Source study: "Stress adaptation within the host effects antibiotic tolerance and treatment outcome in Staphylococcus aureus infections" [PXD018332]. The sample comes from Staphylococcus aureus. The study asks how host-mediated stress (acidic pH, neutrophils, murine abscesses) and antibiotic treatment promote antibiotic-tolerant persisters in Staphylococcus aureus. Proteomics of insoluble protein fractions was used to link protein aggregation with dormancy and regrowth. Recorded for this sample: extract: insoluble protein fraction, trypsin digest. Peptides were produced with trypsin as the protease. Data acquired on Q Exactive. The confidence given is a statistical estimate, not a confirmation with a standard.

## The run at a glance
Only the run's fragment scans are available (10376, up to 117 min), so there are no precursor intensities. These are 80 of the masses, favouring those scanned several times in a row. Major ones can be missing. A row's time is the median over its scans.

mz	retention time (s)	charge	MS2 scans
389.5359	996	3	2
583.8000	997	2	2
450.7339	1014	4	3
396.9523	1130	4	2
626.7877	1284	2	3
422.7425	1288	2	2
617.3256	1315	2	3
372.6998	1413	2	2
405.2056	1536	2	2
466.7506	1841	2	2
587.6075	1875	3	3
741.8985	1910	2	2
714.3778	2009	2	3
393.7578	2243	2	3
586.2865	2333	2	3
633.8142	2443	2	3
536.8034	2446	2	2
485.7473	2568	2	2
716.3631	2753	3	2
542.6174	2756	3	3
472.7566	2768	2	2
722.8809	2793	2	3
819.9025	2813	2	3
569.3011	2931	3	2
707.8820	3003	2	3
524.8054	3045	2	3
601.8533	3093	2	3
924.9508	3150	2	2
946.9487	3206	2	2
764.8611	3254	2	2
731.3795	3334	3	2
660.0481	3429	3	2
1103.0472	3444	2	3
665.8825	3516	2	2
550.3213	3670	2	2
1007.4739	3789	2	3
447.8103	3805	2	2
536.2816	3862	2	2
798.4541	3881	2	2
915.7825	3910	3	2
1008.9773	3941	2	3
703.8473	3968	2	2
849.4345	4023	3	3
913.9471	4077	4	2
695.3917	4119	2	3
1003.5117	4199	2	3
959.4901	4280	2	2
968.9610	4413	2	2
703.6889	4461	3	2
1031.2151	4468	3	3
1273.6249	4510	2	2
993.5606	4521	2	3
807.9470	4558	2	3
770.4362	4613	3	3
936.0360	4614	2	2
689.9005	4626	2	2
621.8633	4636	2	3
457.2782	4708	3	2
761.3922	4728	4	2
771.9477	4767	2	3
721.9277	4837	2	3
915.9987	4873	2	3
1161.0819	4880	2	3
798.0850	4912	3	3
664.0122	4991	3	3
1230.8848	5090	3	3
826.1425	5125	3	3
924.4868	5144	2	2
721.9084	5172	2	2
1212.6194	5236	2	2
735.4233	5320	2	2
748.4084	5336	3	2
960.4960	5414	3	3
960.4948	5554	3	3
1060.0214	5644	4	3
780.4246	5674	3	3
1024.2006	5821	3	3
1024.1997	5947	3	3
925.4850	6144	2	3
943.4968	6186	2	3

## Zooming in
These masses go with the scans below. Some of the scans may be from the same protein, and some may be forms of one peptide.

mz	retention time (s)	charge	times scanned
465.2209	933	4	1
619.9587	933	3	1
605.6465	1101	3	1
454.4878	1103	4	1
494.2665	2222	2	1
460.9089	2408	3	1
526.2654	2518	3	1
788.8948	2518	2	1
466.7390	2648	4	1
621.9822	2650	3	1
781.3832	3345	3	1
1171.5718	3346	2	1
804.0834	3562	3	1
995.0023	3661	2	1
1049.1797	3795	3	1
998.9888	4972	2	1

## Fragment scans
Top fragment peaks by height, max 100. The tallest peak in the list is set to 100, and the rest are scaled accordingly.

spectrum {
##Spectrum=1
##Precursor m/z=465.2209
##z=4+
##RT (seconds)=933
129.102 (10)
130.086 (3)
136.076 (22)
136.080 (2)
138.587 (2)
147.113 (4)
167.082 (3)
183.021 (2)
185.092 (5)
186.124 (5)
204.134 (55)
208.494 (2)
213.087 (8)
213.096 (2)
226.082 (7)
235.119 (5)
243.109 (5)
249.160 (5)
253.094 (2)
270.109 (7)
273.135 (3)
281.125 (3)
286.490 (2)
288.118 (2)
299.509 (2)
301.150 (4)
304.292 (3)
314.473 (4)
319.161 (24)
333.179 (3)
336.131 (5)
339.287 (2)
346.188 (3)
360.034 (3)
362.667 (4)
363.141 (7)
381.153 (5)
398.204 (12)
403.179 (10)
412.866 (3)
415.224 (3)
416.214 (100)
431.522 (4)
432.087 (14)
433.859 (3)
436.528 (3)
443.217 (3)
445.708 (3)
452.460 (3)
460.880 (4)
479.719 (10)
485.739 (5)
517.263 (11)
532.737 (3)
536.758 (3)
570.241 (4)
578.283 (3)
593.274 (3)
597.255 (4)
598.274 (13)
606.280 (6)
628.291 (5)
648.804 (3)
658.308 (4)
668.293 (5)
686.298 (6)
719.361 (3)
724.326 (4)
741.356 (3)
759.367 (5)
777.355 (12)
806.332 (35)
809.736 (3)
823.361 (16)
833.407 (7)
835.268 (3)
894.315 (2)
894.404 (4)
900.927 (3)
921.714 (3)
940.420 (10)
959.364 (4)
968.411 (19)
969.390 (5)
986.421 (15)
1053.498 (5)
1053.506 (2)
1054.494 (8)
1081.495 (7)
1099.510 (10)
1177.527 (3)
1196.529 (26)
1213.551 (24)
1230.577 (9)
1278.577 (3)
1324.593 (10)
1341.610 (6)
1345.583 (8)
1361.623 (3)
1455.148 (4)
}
Peptide matches: {"QDHPHAHYINQTPDGK": "99%"}
Source protein: Uncharacterized protein SAV1921 (SAV1921, Q99SW6)
Matched peaks: y1-H2O at 129.102 | y1-NH3 at 130.086 | imm. Y at 136.076 | y1 at 147.113 | PD-CO internal at 185.092 | y2-H2O at 186.124 | y2 at 204.134 | PD internal at 213.087 | b2-H2O at 226.082 | HP internal at 235.119 | NQ internal at 243.109 | DH internal at 253.094 | PDG internal at 270.109 | y3-H2O at 301.150 | y3 at 319.161 | b3-H2O at 363.141 | b3 at 381.153 | y4-H2O at 398.204 | b7-H2O++ at 403.179 | y4 at 416.214 | HPHA internal at 443.217 | y5 at 517.263 | b5-H2O at 597.255 | b10-H2O++ at 598.274 | PHAHY internal at 606.280 | y6-NH3 at 628.291 | a6 at 658.308 | b6-H2O at 668.293 | b6 at 686.298 | PHAHYI internal at 719.361 | y7-H2O at 741.356 | y7 at 759.367 | b7-NH3 at 806.332 | b7 at 823.361 | b8-H2O at 968.411 | b8-NH3 at 969.390 | b8 at 986.421 | b9-H2O at 1081.495 | b9 at 1099.510 | b10-NH3 at 1196.529 | b10 at 1213.551 | b11-NH3 at 1324.593 | b11 at 1341.610

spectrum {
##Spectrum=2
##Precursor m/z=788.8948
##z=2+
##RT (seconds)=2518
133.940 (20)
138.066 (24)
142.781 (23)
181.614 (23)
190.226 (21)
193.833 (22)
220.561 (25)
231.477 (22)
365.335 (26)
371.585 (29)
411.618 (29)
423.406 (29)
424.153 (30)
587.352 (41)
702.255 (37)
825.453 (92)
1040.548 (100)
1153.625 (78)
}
Peptide matches: {"MYELNTHTGEIIR": "90%"}
Source protein: Uncharacterized protein SAV1921 (SAV1921, Q99SW6)
Matched peaks: b3 at 424.153 | y5 at 587.352 | y7 at 825.453 | y9 at 1040.548 | y10 at 1153.625

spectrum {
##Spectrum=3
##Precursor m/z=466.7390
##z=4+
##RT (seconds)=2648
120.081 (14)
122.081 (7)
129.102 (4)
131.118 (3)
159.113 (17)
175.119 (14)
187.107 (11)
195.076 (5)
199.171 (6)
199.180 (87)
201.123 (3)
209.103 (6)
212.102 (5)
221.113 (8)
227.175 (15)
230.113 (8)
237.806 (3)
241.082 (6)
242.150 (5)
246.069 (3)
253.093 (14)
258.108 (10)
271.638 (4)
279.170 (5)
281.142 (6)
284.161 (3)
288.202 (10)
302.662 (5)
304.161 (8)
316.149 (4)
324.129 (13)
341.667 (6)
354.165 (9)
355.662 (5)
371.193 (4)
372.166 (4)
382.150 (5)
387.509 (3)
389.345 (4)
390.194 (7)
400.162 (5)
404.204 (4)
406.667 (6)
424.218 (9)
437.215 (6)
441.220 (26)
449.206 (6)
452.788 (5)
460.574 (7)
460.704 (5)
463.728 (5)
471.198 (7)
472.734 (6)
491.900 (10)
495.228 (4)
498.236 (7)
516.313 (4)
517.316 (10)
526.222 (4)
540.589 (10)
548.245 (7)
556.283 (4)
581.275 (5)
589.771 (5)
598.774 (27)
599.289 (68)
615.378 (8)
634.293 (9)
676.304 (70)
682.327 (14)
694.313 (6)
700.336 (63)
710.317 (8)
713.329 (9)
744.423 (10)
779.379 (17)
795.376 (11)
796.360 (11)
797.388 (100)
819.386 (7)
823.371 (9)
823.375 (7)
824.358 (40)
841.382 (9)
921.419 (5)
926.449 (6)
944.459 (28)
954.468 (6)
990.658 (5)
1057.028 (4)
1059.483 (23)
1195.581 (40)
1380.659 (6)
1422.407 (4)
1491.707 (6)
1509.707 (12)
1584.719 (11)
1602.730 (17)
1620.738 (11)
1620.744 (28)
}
Peptide matches: {"LIQELAHDFPTGTHER": "99%"}
Source protein: Uncharacterized protein SAV1921 (SAV1921, Q99SW6)
Matched peaks: imm. F at 120.081 | y1 at 175.119 | a2 at 199.180 | AH internal at 209.103 | y3++ at 221.113 | b2 at 227.175 | QE-CO internal at 230.113 | IQ internal at 242.150 | HD internal at 253.093 | QE internal at 258.108 | y4++ at 271.638 | y2 at 304.161 | AHD internal at 324.129 | y6-H2O++ at 341.667 | IQE internal at 371.193 | y7-H2O++ at 390.194 | HDF internal at 400.162 | LAHD internal at 437.215 | y3 at 441.220 | y8-H2O++ at 463.728 | AHDF internal at 471.198 | y8++ at 472.734 | y5-H2O at 581.275 | y10-H2O++ at 589.771 | y10++ at 598.774 | y5 at 599.289 | y11++ at 634.293 | y6-H2O at 682.327 | y6 at 700.336 | y7-H2O at 779.379 | y7 at 797.388 | y14++ at 819.386 | y8-H2O at 926.449 | y8 at 944.459 | y9 at 1059.483 | y12 at 1380.659 | y13-H2O at 1491.707 | y13 at 1509.707 | y14-NH3 at 1620.738

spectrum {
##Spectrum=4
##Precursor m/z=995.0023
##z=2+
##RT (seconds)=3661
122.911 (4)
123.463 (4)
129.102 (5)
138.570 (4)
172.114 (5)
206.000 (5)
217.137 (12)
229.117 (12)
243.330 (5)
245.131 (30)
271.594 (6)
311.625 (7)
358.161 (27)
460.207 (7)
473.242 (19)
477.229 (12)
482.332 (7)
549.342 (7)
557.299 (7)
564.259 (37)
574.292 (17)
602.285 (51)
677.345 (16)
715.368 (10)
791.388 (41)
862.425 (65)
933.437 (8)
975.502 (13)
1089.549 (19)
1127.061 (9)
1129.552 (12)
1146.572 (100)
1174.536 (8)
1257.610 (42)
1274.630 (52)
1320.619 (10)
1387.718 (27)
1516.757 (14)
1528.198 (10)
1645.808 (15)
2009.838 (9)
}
Peptide matches: {"MIVEEIQGNIANLSNSEK": "99%"}
Source protein: Urease accessory protein UreE (ureE, Q99RY1)
Matched peaks: y1-H2O at 129.102 | a2 at 217.137 | VE internal at 229.117 | b2 at 245.131 | VEE internal at 358.161 | y4-NH3 at 460.207 | b4 at 473.242 | y4 at 477.229 | y5 at 564.259 | a5 at 574.292 | b5 at 602.285 | y6 at 677.345 | b6 at 715.368 | y7 at 791.388 | y8 at 862.425 | y9 at 975.502 | y10 at 1089.549 | y11-NH3 at 1129.552 | y11 at 1146.572 | y12-NH3 at 1257.610 | y12 at 1274.630 | y13 at 1387.718 | y14 at 1516.757 | y15 at 1645.808

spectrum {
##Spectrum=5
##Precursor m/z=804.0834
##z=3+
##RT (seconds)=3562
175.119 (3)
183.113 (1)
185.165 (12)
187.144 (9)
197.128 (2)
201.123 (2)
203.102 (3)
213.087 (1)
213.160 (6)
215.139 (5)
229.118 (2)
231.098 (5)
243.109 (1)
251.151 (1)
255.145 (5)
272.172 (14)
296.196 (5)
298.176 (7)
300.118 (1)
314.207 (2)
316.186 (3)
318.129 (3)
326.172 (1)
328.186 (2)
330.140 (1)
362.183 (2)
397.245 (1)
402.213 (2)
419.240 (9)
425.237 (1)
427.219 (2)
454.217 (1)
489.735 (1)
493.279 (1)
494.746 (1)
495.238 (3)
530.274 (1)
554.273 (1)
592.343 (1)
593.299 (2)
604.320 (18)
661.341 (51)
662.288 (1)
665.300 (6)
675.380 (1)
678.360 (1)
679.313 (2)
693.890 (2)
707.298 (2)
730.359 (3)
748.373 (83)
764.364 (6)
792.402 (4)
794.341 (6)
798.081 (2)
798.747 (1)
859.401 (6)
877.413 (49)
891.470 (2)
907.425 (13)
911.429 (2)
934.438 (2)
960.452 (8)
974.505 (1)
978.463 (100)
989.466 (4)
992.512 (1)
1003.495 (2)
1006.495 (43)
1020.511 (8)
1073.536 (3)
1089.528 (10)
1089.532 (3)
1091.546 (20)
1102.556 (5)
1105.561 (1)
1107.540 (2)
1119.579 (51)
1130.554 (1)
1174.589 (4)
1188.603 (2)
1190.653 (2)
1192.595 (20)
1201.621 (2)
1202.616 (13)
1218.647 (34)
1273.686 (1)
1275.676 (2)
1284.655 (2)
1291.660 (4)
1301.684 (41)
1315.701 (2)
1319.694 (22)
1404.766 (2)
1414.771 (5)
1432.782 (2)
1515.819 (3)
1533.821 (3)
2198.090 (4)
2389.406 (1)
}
Peptide matches: {"VLDNGQHLELVTITESGGQFPR": "99%"}
Source protein: Uncharacterized protein SAV1921 (SAV1921, Q99SW6)
Matched peaks: y1 at 175.119 | VT-H2O internal at 183.113 | a2 at 185.165 | TI-CO internal at 187.144 | TI-H2O internal at 197.128 | VT internal at 201.123 | TE-CO internal at 203.102 | TE-H2O internal at 213.087 | b2 at 213.160 | TI internal at 215.139 | LD internal at 229.118 | TE internal at 231.098 | GGQ internal at 243.109 | HL internal at 251.151 | y2-NH3 at 255.145 | y2 at 272.172 | LVT-H2O internal at 296.196 | TIT-H2O internal at 298.176 | TES-H2O internal at 300.118 | LVT internal at 314.207 | TIT internal at 316.186 | TES internal at 318.129 | b3 at 328.186 | SGGQ internal at 330.140 | y3-NH3 at 402.213 | y3 at 419.240 | y9++ at 489.735 | HLEL internal at 493.279 | b9-H2O++ at 494.746 | b9-NH3++ at 495.238 | y4-NH3 at 530.274 | y5 at 604.320 | y6 at 661.341 | y7-H2O at 730.359 | y7 at 748.373 | b7 at 764.364 | p-H2O+++ at 798.081 | y8-H2O at 859.401 | y8 at 877.413 | y9-H2O at 960.452 | y9 at 978.463 | b9-NH3 at 989.466 | b9 at 1006.495 | y10-H2O at 1073.536 | y10 at 1091.546 | b10-NH3 at 1102.556 | b10 at 1119.579 | y11-H2O at 1174.589 | a11 at 1190.653 | y11 at 1192.595 | b11-NH3 at 1201.621 | b11 at 1218.647 | y12 at 1291.660 | b12-H2O at 1301.684 | b12 at 1319.694 | b13-H2O at 1414.771 | b13 at 1432.782 | b14-H2O at 1515.819 | b14 at 1533.821 | y20 at 2198.090

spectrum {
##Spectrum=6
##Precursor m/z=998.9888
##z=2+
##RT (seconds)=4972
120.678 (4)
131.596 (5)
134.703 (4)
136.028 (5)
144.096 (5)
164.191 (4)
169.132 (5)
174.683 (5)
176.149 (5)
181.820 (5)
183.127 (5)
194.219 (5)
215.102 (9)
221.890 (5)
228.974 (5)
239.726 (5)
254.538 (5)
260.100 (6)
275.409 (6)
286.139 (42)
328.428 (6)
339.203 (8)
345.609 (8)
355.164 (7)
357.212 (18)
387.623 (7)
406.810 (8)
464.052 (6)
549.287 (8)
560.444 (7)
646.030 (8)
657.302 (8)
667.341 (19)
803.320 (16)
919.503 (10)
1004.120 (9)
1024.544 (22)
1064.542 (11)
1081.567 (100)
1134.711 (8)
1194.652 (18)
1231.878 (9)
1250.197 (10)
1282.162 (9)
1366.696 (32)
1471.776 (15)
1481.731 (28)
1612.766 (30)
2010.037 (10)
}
Peptide matches: {"VDAVMDGDIGPFIESYLR": "99%"}
Source protein: Peptide chain release factor 2 (prfB, Q99VM1)
Matched peaks: b2 at 215.102 | b3 at 286.139 | y5 at 667.341 | b8 at 803.320 | y8 at 1024.544 | y9-NH3 at 1064.542 | y9 at 1081.567 | y10 at 1194.652 | y12 at 1366.696 | y13 at 1481.731 | y14 at 1612.766

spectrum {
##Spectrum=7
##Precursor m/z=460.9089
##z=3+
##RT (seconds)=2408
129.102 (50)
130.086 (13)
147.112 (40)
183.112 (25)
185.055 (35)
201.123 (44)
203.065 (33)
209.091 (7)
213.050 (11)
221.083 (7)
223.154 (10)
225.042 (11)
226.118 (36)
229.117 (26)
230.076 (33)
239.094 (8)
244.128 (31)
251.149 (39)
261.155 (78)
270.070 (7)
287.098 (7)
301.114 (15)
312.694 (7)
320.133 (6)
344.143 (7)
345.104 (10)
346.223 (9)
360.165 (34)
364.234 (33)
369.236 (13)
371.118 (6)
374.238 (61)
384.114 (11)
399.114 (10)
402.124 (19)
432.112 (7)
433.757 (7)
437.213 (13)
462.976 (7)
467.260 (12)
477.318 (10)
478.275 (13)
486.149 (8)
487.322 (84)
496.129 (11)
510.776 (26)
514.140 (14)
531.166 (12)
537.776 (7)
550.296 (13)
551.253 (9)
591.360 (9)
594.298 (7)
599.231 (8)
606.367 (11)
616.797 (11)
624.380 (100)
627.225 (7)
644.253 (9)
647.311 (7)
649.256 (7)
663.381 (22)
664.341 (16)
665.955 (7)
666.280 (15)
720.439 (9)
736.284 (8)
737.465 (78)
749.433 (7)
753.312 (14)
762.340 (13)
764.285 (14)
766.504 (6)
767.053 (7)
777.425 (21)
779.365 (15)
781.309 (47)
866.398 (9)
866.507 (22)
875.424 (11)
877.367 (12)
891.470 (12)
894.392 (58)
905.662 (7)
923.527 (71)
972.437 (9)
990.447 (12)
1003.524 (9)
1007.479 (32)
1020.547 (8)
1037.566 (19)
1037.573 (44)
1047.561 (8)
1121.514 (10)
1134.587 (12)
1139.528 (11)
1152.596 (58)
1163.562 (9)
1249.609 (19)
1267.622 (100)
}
Peptide matches: {"IDDNGELHLLNK": "99%"}
Source protein: Uncharacterized protein SAV1921 (SAV1921, Q99SW6)
Matched peaks: y1-H2O at 129.102 | y1-NH3 at 130.086 | y1 at 147.112 | a2 at 201.123 | LH-CO internal at 223.154 | b2 at 229.117 | DN internal at 230.076 | y2-NH3 at 244.128 | LH internal at 251.149 | y2 at 261.155 | DNG internal at 287.098 | NGE internal at 301.114 | y5++ at 312.694 | b3 at 344.143 | DDN internal at 345.104 | LHL internal at 364.234 | y6++ at 369.236 | y3 at 374.238 | DDNG internal at 402.124 | y7++ at 433.757 | GELH internal at 437.213 | LHLL internal at 477.318 | HLLN internal at 478.275 | y4 at 487.322 | y9-NH3++ at 510.776 | y5 at 624.380 | b6-NH3 at 627.225 | b6 at 644.253 | y6-NH3 at 720.439 | y6 at 737.465 | a8 at 866.398 | y7 at 866.507 | b8-NH3 at 877.367 | b8 at 894.392 | y8 at 923.527 | b9-NH3 at 990.447 | b9 at 1007.479 | y9-NH3 at 1020.547 | y9 at 1037.573 | y10-H2O at 1134.587 | y10 at 1152.596 | y11-H2O at 1249.609 | y11 at 1267.622

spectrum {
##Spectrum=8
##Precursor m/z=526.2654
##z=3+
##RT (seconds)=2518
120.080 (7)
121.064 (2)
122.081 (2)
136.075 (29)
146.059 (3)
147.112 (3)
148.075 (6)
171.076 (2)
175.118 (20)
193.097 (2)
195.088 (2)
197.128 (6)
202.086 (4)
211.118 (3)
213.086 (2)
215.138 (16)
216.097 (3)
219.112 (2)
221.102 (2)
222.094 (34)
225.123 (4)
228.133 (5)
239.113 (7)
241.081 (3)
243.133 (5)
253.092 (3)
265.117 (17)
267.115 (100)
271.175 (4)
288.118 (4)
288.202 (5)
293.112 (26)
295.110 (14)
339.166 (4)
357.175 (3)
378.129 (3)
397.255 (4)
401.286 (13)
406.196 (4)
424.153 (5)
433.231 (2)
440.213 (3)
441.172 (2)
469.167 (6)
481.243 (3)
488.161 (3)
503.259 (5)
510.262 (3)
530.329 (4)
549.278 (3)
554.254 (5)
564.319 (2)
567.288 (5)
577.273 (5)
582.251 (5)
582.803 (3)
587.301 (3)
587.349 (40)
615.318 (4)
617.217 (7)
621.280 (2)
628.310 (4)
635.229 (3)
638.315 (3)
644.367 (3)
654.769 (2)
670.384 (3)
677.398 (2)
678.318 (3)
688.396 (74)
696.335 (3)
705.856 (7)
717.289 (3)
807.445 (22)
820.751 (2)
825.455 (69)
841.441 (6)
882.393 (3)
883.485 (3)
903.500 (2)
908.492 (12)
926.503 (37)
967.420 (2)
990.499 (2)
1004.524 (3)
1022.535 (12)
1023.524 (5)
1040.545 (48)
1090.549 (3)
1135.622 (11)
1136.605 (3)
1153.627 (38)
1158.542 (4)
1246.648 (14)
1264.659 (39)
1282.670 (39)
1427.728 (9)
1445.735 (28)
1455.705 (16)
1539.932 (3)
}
Same neutral mass as scan 2, at another charge and at about the same time. Shared peaks include scan 2's b3, y5, y7, y9 and y10.
Peptide matches: {"MYELNTHTGEIIR": "99%"}
Source protein: Uncharacterized protein SAV1921 (SAV1921, Q99SW6)
Matched peaks: imm. Y at 136.075 | y1 at 175.118 | TH-CO internal at 211.118 | EL-CO internal at 215.138 | NT internal at 216.097 | TH-H2O internal at 221.102 | EL-H2O internal at 225.123 | LN internal at 228.133 | TH internal at 239.113 | EL internal at 243.133 | YE-CO internal at 265.117 | a2 at 267.115 | y2-NH3 at 271.175 | TGE internal at 288.118 | y2 at 288.202 | YE internal at 293.112 | b2 at 295.110 | ELN-H2O internal at 339.166 | ELN internal at 357.175 | y3 at 401.286 | YEL internal at 406.196 | b3 at 424.153 | y4 at 530.329 | y5 at 587.349 | y6-H2O at 670.384 | y6 at 688.396 | y7-H2O at 807.445 | y7 at 825.455 | y8-H2O at 908.492 | y8 at 926.503 | y9-H2O at 1022.535 | y9-NH3 at 1023.524 | y9 at 1040.545 | y10-H2O at 1135.622 | y10-NH3 at 1136.605 | y10 at 1153.627 | y11-H2O at 1264.659 | y11 at 1282.670 | y12-H2O at 1427.728 | y12 at 1445.735
Likely also present: QEDDFVITDDHIK (3+, m/z 525.58): y1 at 147.112 | y3 at 397.255 | b4 at 488.161 | b5 at 635.229 | y7 at 841.441

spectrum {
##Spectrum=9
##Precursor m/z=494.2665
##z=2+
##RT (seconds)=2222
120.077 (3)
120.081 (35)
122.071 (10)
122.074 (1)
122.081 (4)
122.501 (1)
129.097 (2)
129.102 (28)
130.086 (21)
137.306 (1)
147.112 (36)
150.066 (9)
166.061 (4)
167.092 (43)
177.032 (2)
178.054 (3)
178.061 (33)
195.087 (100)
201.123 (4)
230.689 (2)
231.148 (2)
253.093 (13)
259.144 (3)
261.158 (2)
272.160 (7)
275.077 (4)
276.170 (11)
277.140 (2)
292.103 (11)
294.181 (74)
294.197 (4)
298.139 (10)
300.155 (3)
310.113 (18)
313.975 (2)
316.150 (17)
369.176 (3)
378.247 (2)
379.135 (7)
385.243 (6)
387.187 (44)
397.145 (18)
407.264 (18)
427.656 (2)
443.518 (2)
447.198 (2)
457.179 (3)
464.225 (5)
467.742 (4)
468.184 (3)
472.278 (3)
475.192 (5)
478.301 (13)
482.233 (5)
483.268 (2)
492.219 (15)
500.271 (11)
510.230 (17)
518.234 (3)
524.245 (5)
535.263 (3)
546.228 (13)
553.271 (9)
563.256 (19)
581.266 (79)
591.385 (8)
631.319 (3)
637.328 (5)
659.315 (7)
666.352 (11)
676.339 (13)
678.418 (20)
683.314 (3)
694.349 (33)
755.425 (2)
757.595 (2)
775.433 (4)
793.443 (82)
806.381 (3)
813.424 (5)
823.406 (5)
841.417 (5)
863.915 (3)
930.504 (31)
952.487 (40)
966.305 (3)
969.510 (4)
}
Peptide matches: {"GHDSIAIFK": "99%"}
Source protein: Uncharacterized protein SAV1921 (SAV1921, Q99SW6)
Matched peaks: imm. F at 120.081 | y1-H2O at 129.102 | y1-NH3 at 130.086 | y1 at 147.112 | a2 at 167.092 | b2 at 195.087 | SI internal at 201.123 | HD internal at 253.093 | IF internal at 261.158 | SIA internal at 272.160 | y2-H2O at 276.170 | b3-H2O at 292.103 | y2 at 294.181 | DSI-H2O internal at 298.139 | b3 at 310.113 | DSI internal at 316.150 | b4-H2O at 379.135 | SIAI internal at 385.243 | DSIA internal at 387.187 | b4 at 397.145 | y3 at 407.264 | y4 at 478.301 | a5 at 482.233 | b5-H2O at 492.219 | b5 at 510.230 | a6 at 553.271 | b6-H2O at 563.256 | b6 at 581.266 | y5 at 591.385 | a7 at 666.352 | b7-H2O at 676.339 | y6 at 678.418 | b7 at 694.349 | y7-H2O at 775.433 | y7 at 793.443 | a8 at 813.424 | b8-H2O at 823.406 | b8 at 841.417 | y8 at 930.504

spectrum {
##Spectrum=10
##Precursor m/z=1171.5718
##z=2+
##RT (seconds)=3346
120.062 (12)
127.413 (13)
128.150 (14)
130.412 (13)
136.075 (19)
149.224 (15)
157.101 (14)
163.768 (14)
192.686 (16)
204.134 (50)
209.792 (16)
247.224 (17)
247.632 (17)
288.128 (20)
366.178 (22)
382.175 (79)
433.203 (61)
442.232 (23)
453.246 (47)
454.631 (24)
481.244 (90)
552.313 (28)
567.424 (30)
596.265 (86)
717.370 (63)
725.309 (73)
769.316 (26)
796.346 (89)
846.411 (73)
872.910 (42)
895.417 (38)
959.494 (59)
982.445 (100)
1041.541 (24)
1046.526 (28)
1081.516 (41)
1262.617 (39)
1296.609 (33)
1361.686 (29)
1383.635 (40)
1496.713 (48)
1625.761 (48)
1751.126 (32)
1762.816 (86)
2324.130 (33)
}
Peptide matches: {"FAYVVHELSNTVSVAEYNDGK": "99%"}
Source protein: Uncharacterized protein SAV1921 (SAV1921, Q99SW6)
Matched peaks: imm. Y at 136.075 | y2 at 204.134 | VHE internal at 366.178 | b3 at 382.175 | y4 at 433.203 | a4 at 453.246 | b4 at 481.244 | y5 at 596.265 | b6 at 717.370 | y6 at 725.309 | y7 at 796.346 | b7 at 846.411 | y16-H2O++ at 872.910 | y8 at 895.417 | b8 at 959.494 | y9 at 982.445 | b9 at 1046.526 | y10 at 1081.516 | y12 at 1296.609 | y13 at 1383.635 | y14 at 1496.713 | y15 at 1625.761 | y16 at 1762.816

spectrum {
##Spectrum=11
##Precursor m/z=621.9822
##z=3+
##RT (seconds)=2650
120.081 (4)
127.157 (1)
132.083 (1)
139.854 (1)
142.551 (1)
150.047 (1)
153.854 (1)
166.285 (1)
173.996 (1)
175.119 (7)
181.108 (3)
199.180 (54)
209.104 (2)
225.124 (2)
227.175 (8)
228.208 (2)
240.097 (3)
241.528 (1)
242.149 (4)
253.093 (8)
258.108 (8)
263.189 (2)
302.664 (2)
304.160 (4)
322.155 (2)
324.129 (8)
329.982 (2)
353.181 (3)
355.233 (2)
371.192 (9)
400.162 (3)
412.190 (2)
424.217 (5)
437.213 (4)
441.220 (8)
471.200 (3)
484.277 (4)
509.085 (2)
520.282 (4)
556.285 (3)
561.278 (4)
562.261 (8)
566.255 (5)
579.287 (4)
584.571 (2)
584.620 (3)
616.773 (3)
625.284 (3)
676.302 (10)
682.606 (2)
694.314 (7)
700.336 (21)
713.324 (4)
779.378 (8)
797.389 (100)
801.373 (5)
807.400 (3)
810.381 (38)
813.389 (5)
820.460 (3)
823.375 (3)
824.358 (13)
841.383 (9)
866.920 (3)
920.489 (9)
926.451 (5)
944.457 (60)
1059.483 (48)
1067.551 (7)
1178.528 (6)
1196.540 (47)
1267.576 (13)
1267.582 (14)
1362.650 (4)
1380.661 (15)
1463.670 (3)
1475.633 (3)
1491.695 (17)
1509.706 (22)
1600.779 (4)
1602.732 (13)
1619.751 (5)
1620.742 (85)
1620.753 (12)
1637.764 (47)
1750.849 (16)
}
Same neutral mass as scan 3, at another charge and at about the same time. Recurring here: scan 3's y2, y3, y6, y7, y8, y9, y12 and y13.
Peptide matches: {"LIQELAHDFPTGTHER": "99%"}
Source protein: Uncharacterized protein SAV1921 (SAV1921, Q99SW6)
Matched peaks: imm. F at 120.081 | y1 at 175.119 | AH-CO internal at 181.108 | a2 at 199.180 | AH internal at 209.104 | b2 at 227.175 | QE-H2O internal at 240.097 | IQ internal at 242.149 | HD internal at 253.093 | QE internal at 258.108 | y2 at 304.160 | AHD internal at 324.129 | IQE-H2O internal at 353.181 | b3 at 355.233 | IQE internal at 371.192 | HDF internal at 400.162 | LAHD internal at 437.213 | y3 at 441.220 | AHDF internal at 471.200 | b4 at 484.277 | y11-H2O++ at 625.284 | y6 at 700.336 | y7-H2O at 779.378 | y7 at 797.389 | y14-H2O++ at 810.381 | y15-H2O++ at 866.920 | b8 at 920.489 | y8-H2O at 926.451 | y8 at 944.457 | y9 at 1059.483 | b9 at 1067.551 | y10-H2O at 1178.528 | y10 at 1196.540 | y11 at 1267.582 | y12-H2O at 1362.650 | y12 at 1380.661 | y13-H2O at 1491.695 | y13 at 1509.706 | y14-H2O at 1619.751 | y14-NH3 at 1620.742 | y14 at 1637.764 | y15 at 1750.849

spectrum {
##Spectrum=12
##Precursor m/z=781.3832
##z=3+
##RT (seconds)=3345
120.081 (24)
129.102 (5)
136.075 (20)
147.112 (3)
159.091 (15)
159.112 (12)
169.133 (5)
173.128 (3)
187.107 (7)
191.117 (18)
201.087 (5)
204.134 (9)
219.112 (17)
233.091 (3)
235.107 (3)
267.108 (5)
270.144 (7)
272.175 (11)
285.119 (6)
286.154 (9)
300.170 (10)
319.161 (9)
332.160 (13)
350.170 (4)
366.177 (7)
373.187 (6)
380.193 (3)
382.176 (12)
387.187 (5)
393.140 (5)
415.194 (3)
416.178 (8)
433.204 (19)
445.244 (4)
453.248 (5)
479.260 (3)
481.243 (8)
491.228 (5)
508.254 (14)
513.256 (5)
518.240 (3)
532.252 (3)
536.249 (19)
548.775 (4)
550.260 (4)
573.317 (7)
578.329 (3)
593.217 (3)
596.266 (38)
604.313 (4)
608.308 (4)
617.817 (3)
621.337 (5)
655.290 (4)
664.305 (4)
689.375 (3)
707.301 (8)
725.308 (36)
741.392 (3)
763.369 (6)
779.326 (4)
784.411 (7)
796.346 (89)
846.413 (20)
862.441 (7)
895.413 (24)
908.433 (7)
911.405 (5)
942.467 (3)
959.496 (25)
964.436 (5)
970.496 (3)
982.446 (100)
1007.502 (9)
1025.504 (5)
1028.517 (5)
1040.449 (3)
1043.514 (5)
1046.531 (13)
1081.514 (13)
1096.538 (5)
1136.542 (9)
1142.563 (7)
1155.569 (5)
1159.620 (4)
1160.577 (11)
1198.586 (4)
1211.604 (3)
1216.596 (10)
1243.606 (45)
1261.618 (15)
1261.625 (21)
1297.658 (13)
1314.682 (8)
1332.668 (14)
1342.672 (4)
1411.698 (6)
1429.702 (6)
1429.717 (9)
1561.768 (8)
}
Same neutral mass as scan 10, at another charge and at about the same time. The peaks in common include scan 10's y2, y4, y5, y6, y7, y8, y9 and y10.
Peptide matches: {"FAYVVHELSNTVSVAEYNDGK": "99%"}
Source protein: Uncharacterized protein SAV1921 (SAV1921, Q99SW6)
Matched peaks: imm. F at 120.081 | y1-H2O at 129.102 | imm. Y at 136.075 | y1 at 147.112 | y2-NH3 at 187.107 | a2 at 191.117 | AE internal at 201.087 | y2 at 204.134 | b2 at 219.112 | AY internal at 235.107 | HE internal at 267.108 | y3 at 319.161 | VHE internal at 366.177 | HEL internal at 380.193 | b3 at 382.176 | SVAE internal at 387.187 | YND internal at 393.140 | y4-H2O at 415.194 | y4-NH3 at 416.178 | y4 at 433.204 | a4 at 453.248 | VHEL internal at 479.260 | b4 at 481.243 | y10-H2O++ at 532.252 | y5 at 596.266 | y6-H2O at 707.301 | y6 at 725.308 | y7-NH3 at 779.326 | y7 at 796.346 | b7 at 846.413 | y8 at 895.413 | b8 at 959.496 | y9-H2O at 964.436 | y9 at 982.446 | b9-H2O at 1028.517 | b9 at 1046.531 | y10 at 1081.514 | b10-H2O at 1142.563 | b10 at 1160.577 | b11-H2O at 1243.606 | b11 at 1261.618 | b12-H2O at 1342.672 | b13-H2O at 1429.717

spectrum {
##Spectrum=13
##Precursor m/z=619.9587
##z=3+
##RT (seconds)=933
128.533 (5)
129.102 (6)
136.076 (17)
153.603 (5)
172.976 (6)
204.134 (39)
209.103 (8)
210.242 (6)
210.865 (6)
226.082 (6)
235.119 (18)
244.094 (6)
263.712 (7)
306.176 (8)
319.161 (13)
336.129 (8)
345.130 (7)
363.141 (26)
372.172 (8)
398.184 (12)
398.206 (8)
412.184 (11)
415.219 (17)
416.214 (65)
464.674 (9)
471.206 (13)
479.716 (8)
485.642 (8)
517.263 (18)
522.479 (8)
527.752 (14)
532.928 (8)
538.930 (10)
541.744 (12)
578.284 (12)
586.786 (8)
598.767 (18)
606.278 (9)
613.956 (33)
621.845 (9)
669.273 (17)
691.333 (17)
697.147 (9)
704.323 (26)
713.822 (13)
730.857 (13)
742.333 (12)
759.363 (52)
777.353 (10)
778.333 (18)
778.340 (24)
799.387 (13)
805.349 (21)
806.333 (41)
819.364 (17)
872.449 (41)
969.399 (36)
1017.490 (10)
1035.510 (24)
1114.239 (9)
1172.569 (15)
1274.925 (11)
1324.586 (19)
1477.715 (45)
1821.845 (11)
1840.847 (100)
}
Same neutral mass as scan 1, at another charge and at about the same time. Recurring here: that scan's y2, y3, y4, y5 and y7.
Peptide matches: {"QDHPHAHYINQTPDGK": "99%"}
Source protein: Uncharacterized protein SAV1921 (SAV1921, Q99SW6)
Matched peaks: y1-H2O at 129.102 | imm. Y at 136.076 | y2 at 204.134 | HA internal at 209.103 | b2-H2O at 226.082 | HP internal at 235.119 | b2 at 244.094 | y3 at 319.161 | b3-H2O at 363.141 | y4-H2O at 398.206 | b7++ at 412.184 | y4 at 416.214 | y5 at 517.263 | y14+++ at 538.930 | b9-NH3++ at 541.744 | y10++ at 586.786 | b10-NH3++ at 598.767 | PHAHY internal at 606.278 | p-H2O+++ at 613.956 | b6-NH3 at 669.273 | y7-NH3 at 742.333 | y7 at 759.363 | b7-H2O at 805.349 | b7-NH3 at 806.333 | b14-NH3++ at 819.364 | y8 at 872.449 | b8-NH3 at 969.399 | y9 at 1035.510 | y10 at 1172.569 | b11-NH3 at 1324.586 | y13 at 1477.715

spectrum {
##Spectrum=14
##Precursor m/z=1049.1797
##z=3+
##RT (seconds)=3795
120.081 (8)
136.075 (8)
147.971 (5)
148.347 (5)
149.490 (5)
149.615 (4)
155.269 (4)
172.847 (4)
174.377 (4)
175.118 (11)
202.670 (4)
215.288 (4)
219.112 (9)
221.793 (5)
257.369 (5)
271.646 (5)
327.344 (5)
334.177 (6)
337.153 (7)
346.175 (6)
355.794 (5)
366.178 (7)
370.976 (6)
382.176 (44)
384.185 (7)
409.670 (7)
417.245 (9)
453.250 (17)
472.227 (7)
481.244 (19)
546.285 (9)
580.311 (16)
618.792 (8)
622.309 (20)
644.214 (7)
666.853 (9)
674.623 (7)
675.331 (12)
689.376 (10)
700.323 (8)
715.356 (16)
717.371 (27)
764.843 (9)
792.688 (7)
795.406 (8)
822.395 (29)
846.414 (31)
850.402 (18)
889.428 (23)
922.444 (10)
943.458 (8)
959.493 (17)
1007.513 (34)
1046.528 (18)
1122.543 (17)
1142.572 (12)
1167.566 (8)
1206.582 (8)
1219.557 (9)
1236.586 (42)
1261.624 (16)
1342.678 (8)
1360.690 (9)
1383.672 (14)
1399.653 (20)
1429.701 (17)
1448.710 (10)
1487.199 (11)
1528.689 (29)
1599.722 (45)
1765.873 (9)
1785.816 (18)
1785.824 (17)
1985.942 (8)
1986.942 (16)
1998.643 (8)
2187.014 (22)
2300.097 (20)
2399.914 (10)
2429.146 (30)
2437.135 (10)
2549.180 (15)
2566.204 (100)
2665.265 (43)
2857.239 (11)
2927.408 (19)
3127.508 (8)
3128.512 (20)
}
Compared with scan 10, the neutral mass is about 803.39 Da heavier. Shared peaks include scan 10's b3, b4, b6, b7, b8 and b9. Moved by the same mass: that scan's y2 to 1007.513 (y8 here), y4 to 1236.586 (y10 here), y5 to 1399.653 (y11 here), y6 to 1528.689 (y12 here), y7 to 1599.722 (y13 here).
Peptide matches: {"FAYVVHELSNTVSVAEYNDGKFEELER": "99%"}
Source protein: Uncharacterized protein SAV1921 (SAV1921, Q99SW6)
Matched peaks: imm. F at 120.081 | imm. Y at 136.075 | y1 at 175.118 | b2 at 219.112 | AYV internal at 334.177 | VHE internal at 366.178 | b3 at 382.176 | y3 at 417.245 | a4 at 453.250 | b4 at 481.244 | y4 at 546.285 | b5 at 580.311 | y10++ at 618.792 | b11-H2O++ at 622.309 | y5 at 675.331 | a6 at 689.376 | y11++ at 700.323 | b13-H2O++ at 715.356 | b6 at 717.371 | y12++ at 764.843 | y6 at 822.395 | b7 at 846.414 | b8 at 959.493 | y8 at 1007.513 | b9 at 1046.528 | y9 at 1122.543 | b10-H2O at 1142.572 | y10-NH3 at 1219.557 | y10 at 1236.586 | b11 at 1261.624 | b12-H2O at 1342.678 | b12 at 1360.690 | y11 at 1399.653 | b13-H2O at 1429.701 | y12 at 1528.689 | y13 at 1599.722 | y15 at 1785.824 | y17 at 1985.942 | y17 M+1 at 1986.942 | y19 at 2187.014 | y20 at 2300.097 | y21 at 2429.146 | y22-NH3 at 2549.180 | y22 at 2566.204 | y23 at 2665.265 | y25 at 2927.408

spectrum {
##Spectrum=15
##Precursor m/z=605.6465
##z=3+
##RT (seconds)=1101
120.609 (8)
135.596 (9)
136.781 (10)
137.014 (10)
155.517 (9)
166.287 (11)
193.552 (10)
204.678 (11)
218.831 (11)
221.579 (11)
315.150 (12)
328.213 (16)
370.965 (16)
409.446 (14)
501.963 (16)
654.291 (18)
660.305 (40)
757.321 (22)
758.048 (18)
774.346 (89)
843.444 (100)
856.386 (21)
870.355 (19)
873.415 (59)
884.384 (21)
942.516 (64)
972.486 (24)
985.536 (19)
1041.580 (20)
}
Peptide matches: {"ITHHPSGIVVNNQNER": "90%"}
Source protein: Peptide chain release factor 2 (prfB, Q99VM1)
Matched peaks: y5 at 660.305 | y6-NH3 at 757.321 | y6 at 774.346 | b8 at 843.444 | y7-NH3 at 856.386 | y7 at 873.415 | b9 at 942.516 | y8 at 972.486 | b10 at 1041.580

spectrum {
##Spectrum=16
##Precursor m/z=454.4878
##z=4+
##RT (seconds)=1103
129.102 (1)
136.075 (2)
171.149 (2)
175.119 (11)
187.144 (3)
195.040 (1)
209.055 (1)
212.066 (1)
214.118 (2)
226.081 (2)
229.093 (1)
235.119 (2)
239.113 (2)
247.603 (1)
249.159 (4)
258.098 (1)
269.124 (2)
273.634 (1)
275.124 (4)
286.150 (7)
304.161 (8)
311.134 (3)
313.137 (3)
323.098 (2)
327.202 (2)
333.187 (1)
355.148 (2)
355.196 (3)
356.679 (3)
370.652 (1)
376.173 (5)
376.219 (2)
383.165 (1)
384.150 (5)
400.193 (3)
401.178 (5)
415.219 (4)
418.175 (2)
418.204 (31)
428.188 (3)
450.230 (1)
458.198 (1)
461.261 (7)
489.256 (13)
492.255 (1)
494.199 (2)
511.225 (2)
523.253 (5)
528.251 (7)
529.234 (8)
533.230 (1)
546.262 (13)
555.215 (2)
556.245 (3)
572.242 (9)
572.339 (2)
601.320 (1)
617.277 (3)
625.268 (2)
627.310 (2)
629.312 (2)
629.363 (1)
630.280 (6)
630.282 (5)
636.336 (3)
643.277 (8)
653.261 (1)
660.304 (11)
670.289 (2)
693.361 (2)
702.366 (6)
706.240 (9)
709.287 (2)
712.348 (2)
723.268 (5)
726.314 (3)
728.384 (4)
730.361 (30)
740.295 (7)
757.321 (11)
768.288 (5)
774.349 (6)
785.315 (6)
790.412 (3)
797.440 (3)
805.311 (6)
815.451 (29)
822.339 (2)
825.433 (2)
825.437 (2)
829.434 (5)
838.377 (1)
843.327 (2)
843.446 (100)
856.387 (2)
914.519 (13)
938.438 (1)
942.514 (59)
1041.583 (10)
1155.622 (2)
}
Same neutral mass as scan 15, in a different charge state and at about the same time. The peaks in common include that scan's b8, b9, b10, y5 and y6.
Peptide matches: {"ITHHPSGIVVNNQNER": "99%"}
Source protein: Peptide chain release factor 2 (prfB, Q99VM1)
Matched peaks: y1 at 175.119 | a2 at 187.144 | VN internal at 214.118 | NN internal at 229.093 | HP internal at 235.119 | TH internal at 239.113 | y4++ at 273.634 | HH internal at 275.124 | y2-H2O at 286.150 | y2 at 304.161 | PSGI internal at 355.196 | b7-H2O++ at 356.679 | THH internal at 376.173 | y3-H2O at 400.193 | y3-NH3 at 401.178 | y3 at 418.204 | p-NH3++++ at 450.230 | a4 at 461.261 | b4 at 489.256 | y4-H2O at 528.251 | y4-NH3 at 529.234 | y4 at 546.262 | y5-NH3 at 643.277 | y5 at 660.304 | a7 at 702.366 | b7-H2O at 712.348 | b7 at 730.361 | y6-NH3 at 757.321 | y6 at 774.349 | a8 at 815.451 | b8-H2O at 825.437 | b8 at 843.446 | y7-NH3 at 856.387 | a9 at 914.519 | b9 at 942.514 | b10 at 1041.583 | b11 at 1155.622

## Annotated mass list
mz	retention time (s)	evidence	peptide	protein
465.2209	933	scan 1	QDHPHAHYINQTPDGK	SAV1921
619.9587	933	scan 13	QDHPHAHYINQTPDGK	SAV1921
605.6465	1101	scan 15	ITHHPSGIVVNNQNER	prfB
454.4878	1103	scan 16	ITHHPSGIVVNNQNER	prfB
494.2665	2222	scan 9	GHDSIAIFK	SAV1921
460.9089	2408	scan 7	IDDNGELHLLNK	SAV1921
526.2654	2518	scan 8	MYELNTHTGEIIR	SAV1921
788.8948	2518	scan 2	MYELNTHTGEIIR	SAV1921
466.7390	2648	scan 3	LIQELAHDFPTGTHER	SAV1921
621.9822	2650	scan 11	LIQELAHDFPTGTHER	SAV1921
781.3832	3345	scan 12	FAYVVHELSNTVSVAEYNDGK	SAV1921
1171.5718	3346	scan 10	FAYVVHELSNTVSVAEYNDGK	SAV1921
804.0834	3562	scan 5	VLDNGQHLELVTITESGGQFPR	SAV1921
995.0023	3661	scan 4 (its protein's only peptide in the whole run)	MIVEEIQGNIANLSNSEK	ureE (rests on one peptide)
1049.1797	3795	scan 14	FAYVVHELSNTVSVAEYNDGKFEELER	SAV1921
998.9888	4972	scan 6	VDAVMDGDIGPFIESYLR	prfB

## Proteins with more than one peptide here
- Scans 1, 2, 3, 5, 7, 8, 9, 10, 11, 12, 13 and 14: 8 peptides of Uncharacterized protein SAV1921 (SAV1921, Q99SW6). These scans cover residues 68-79, 112-156, 203-229 and 261-291 of its 342 residues.
- Scans 6, 15 and 16: 2 peptides of Peptide chain release factor 2 (prfB, Q99VM1). These scans cover residues 263-278 and 346-363 of its 369 residues.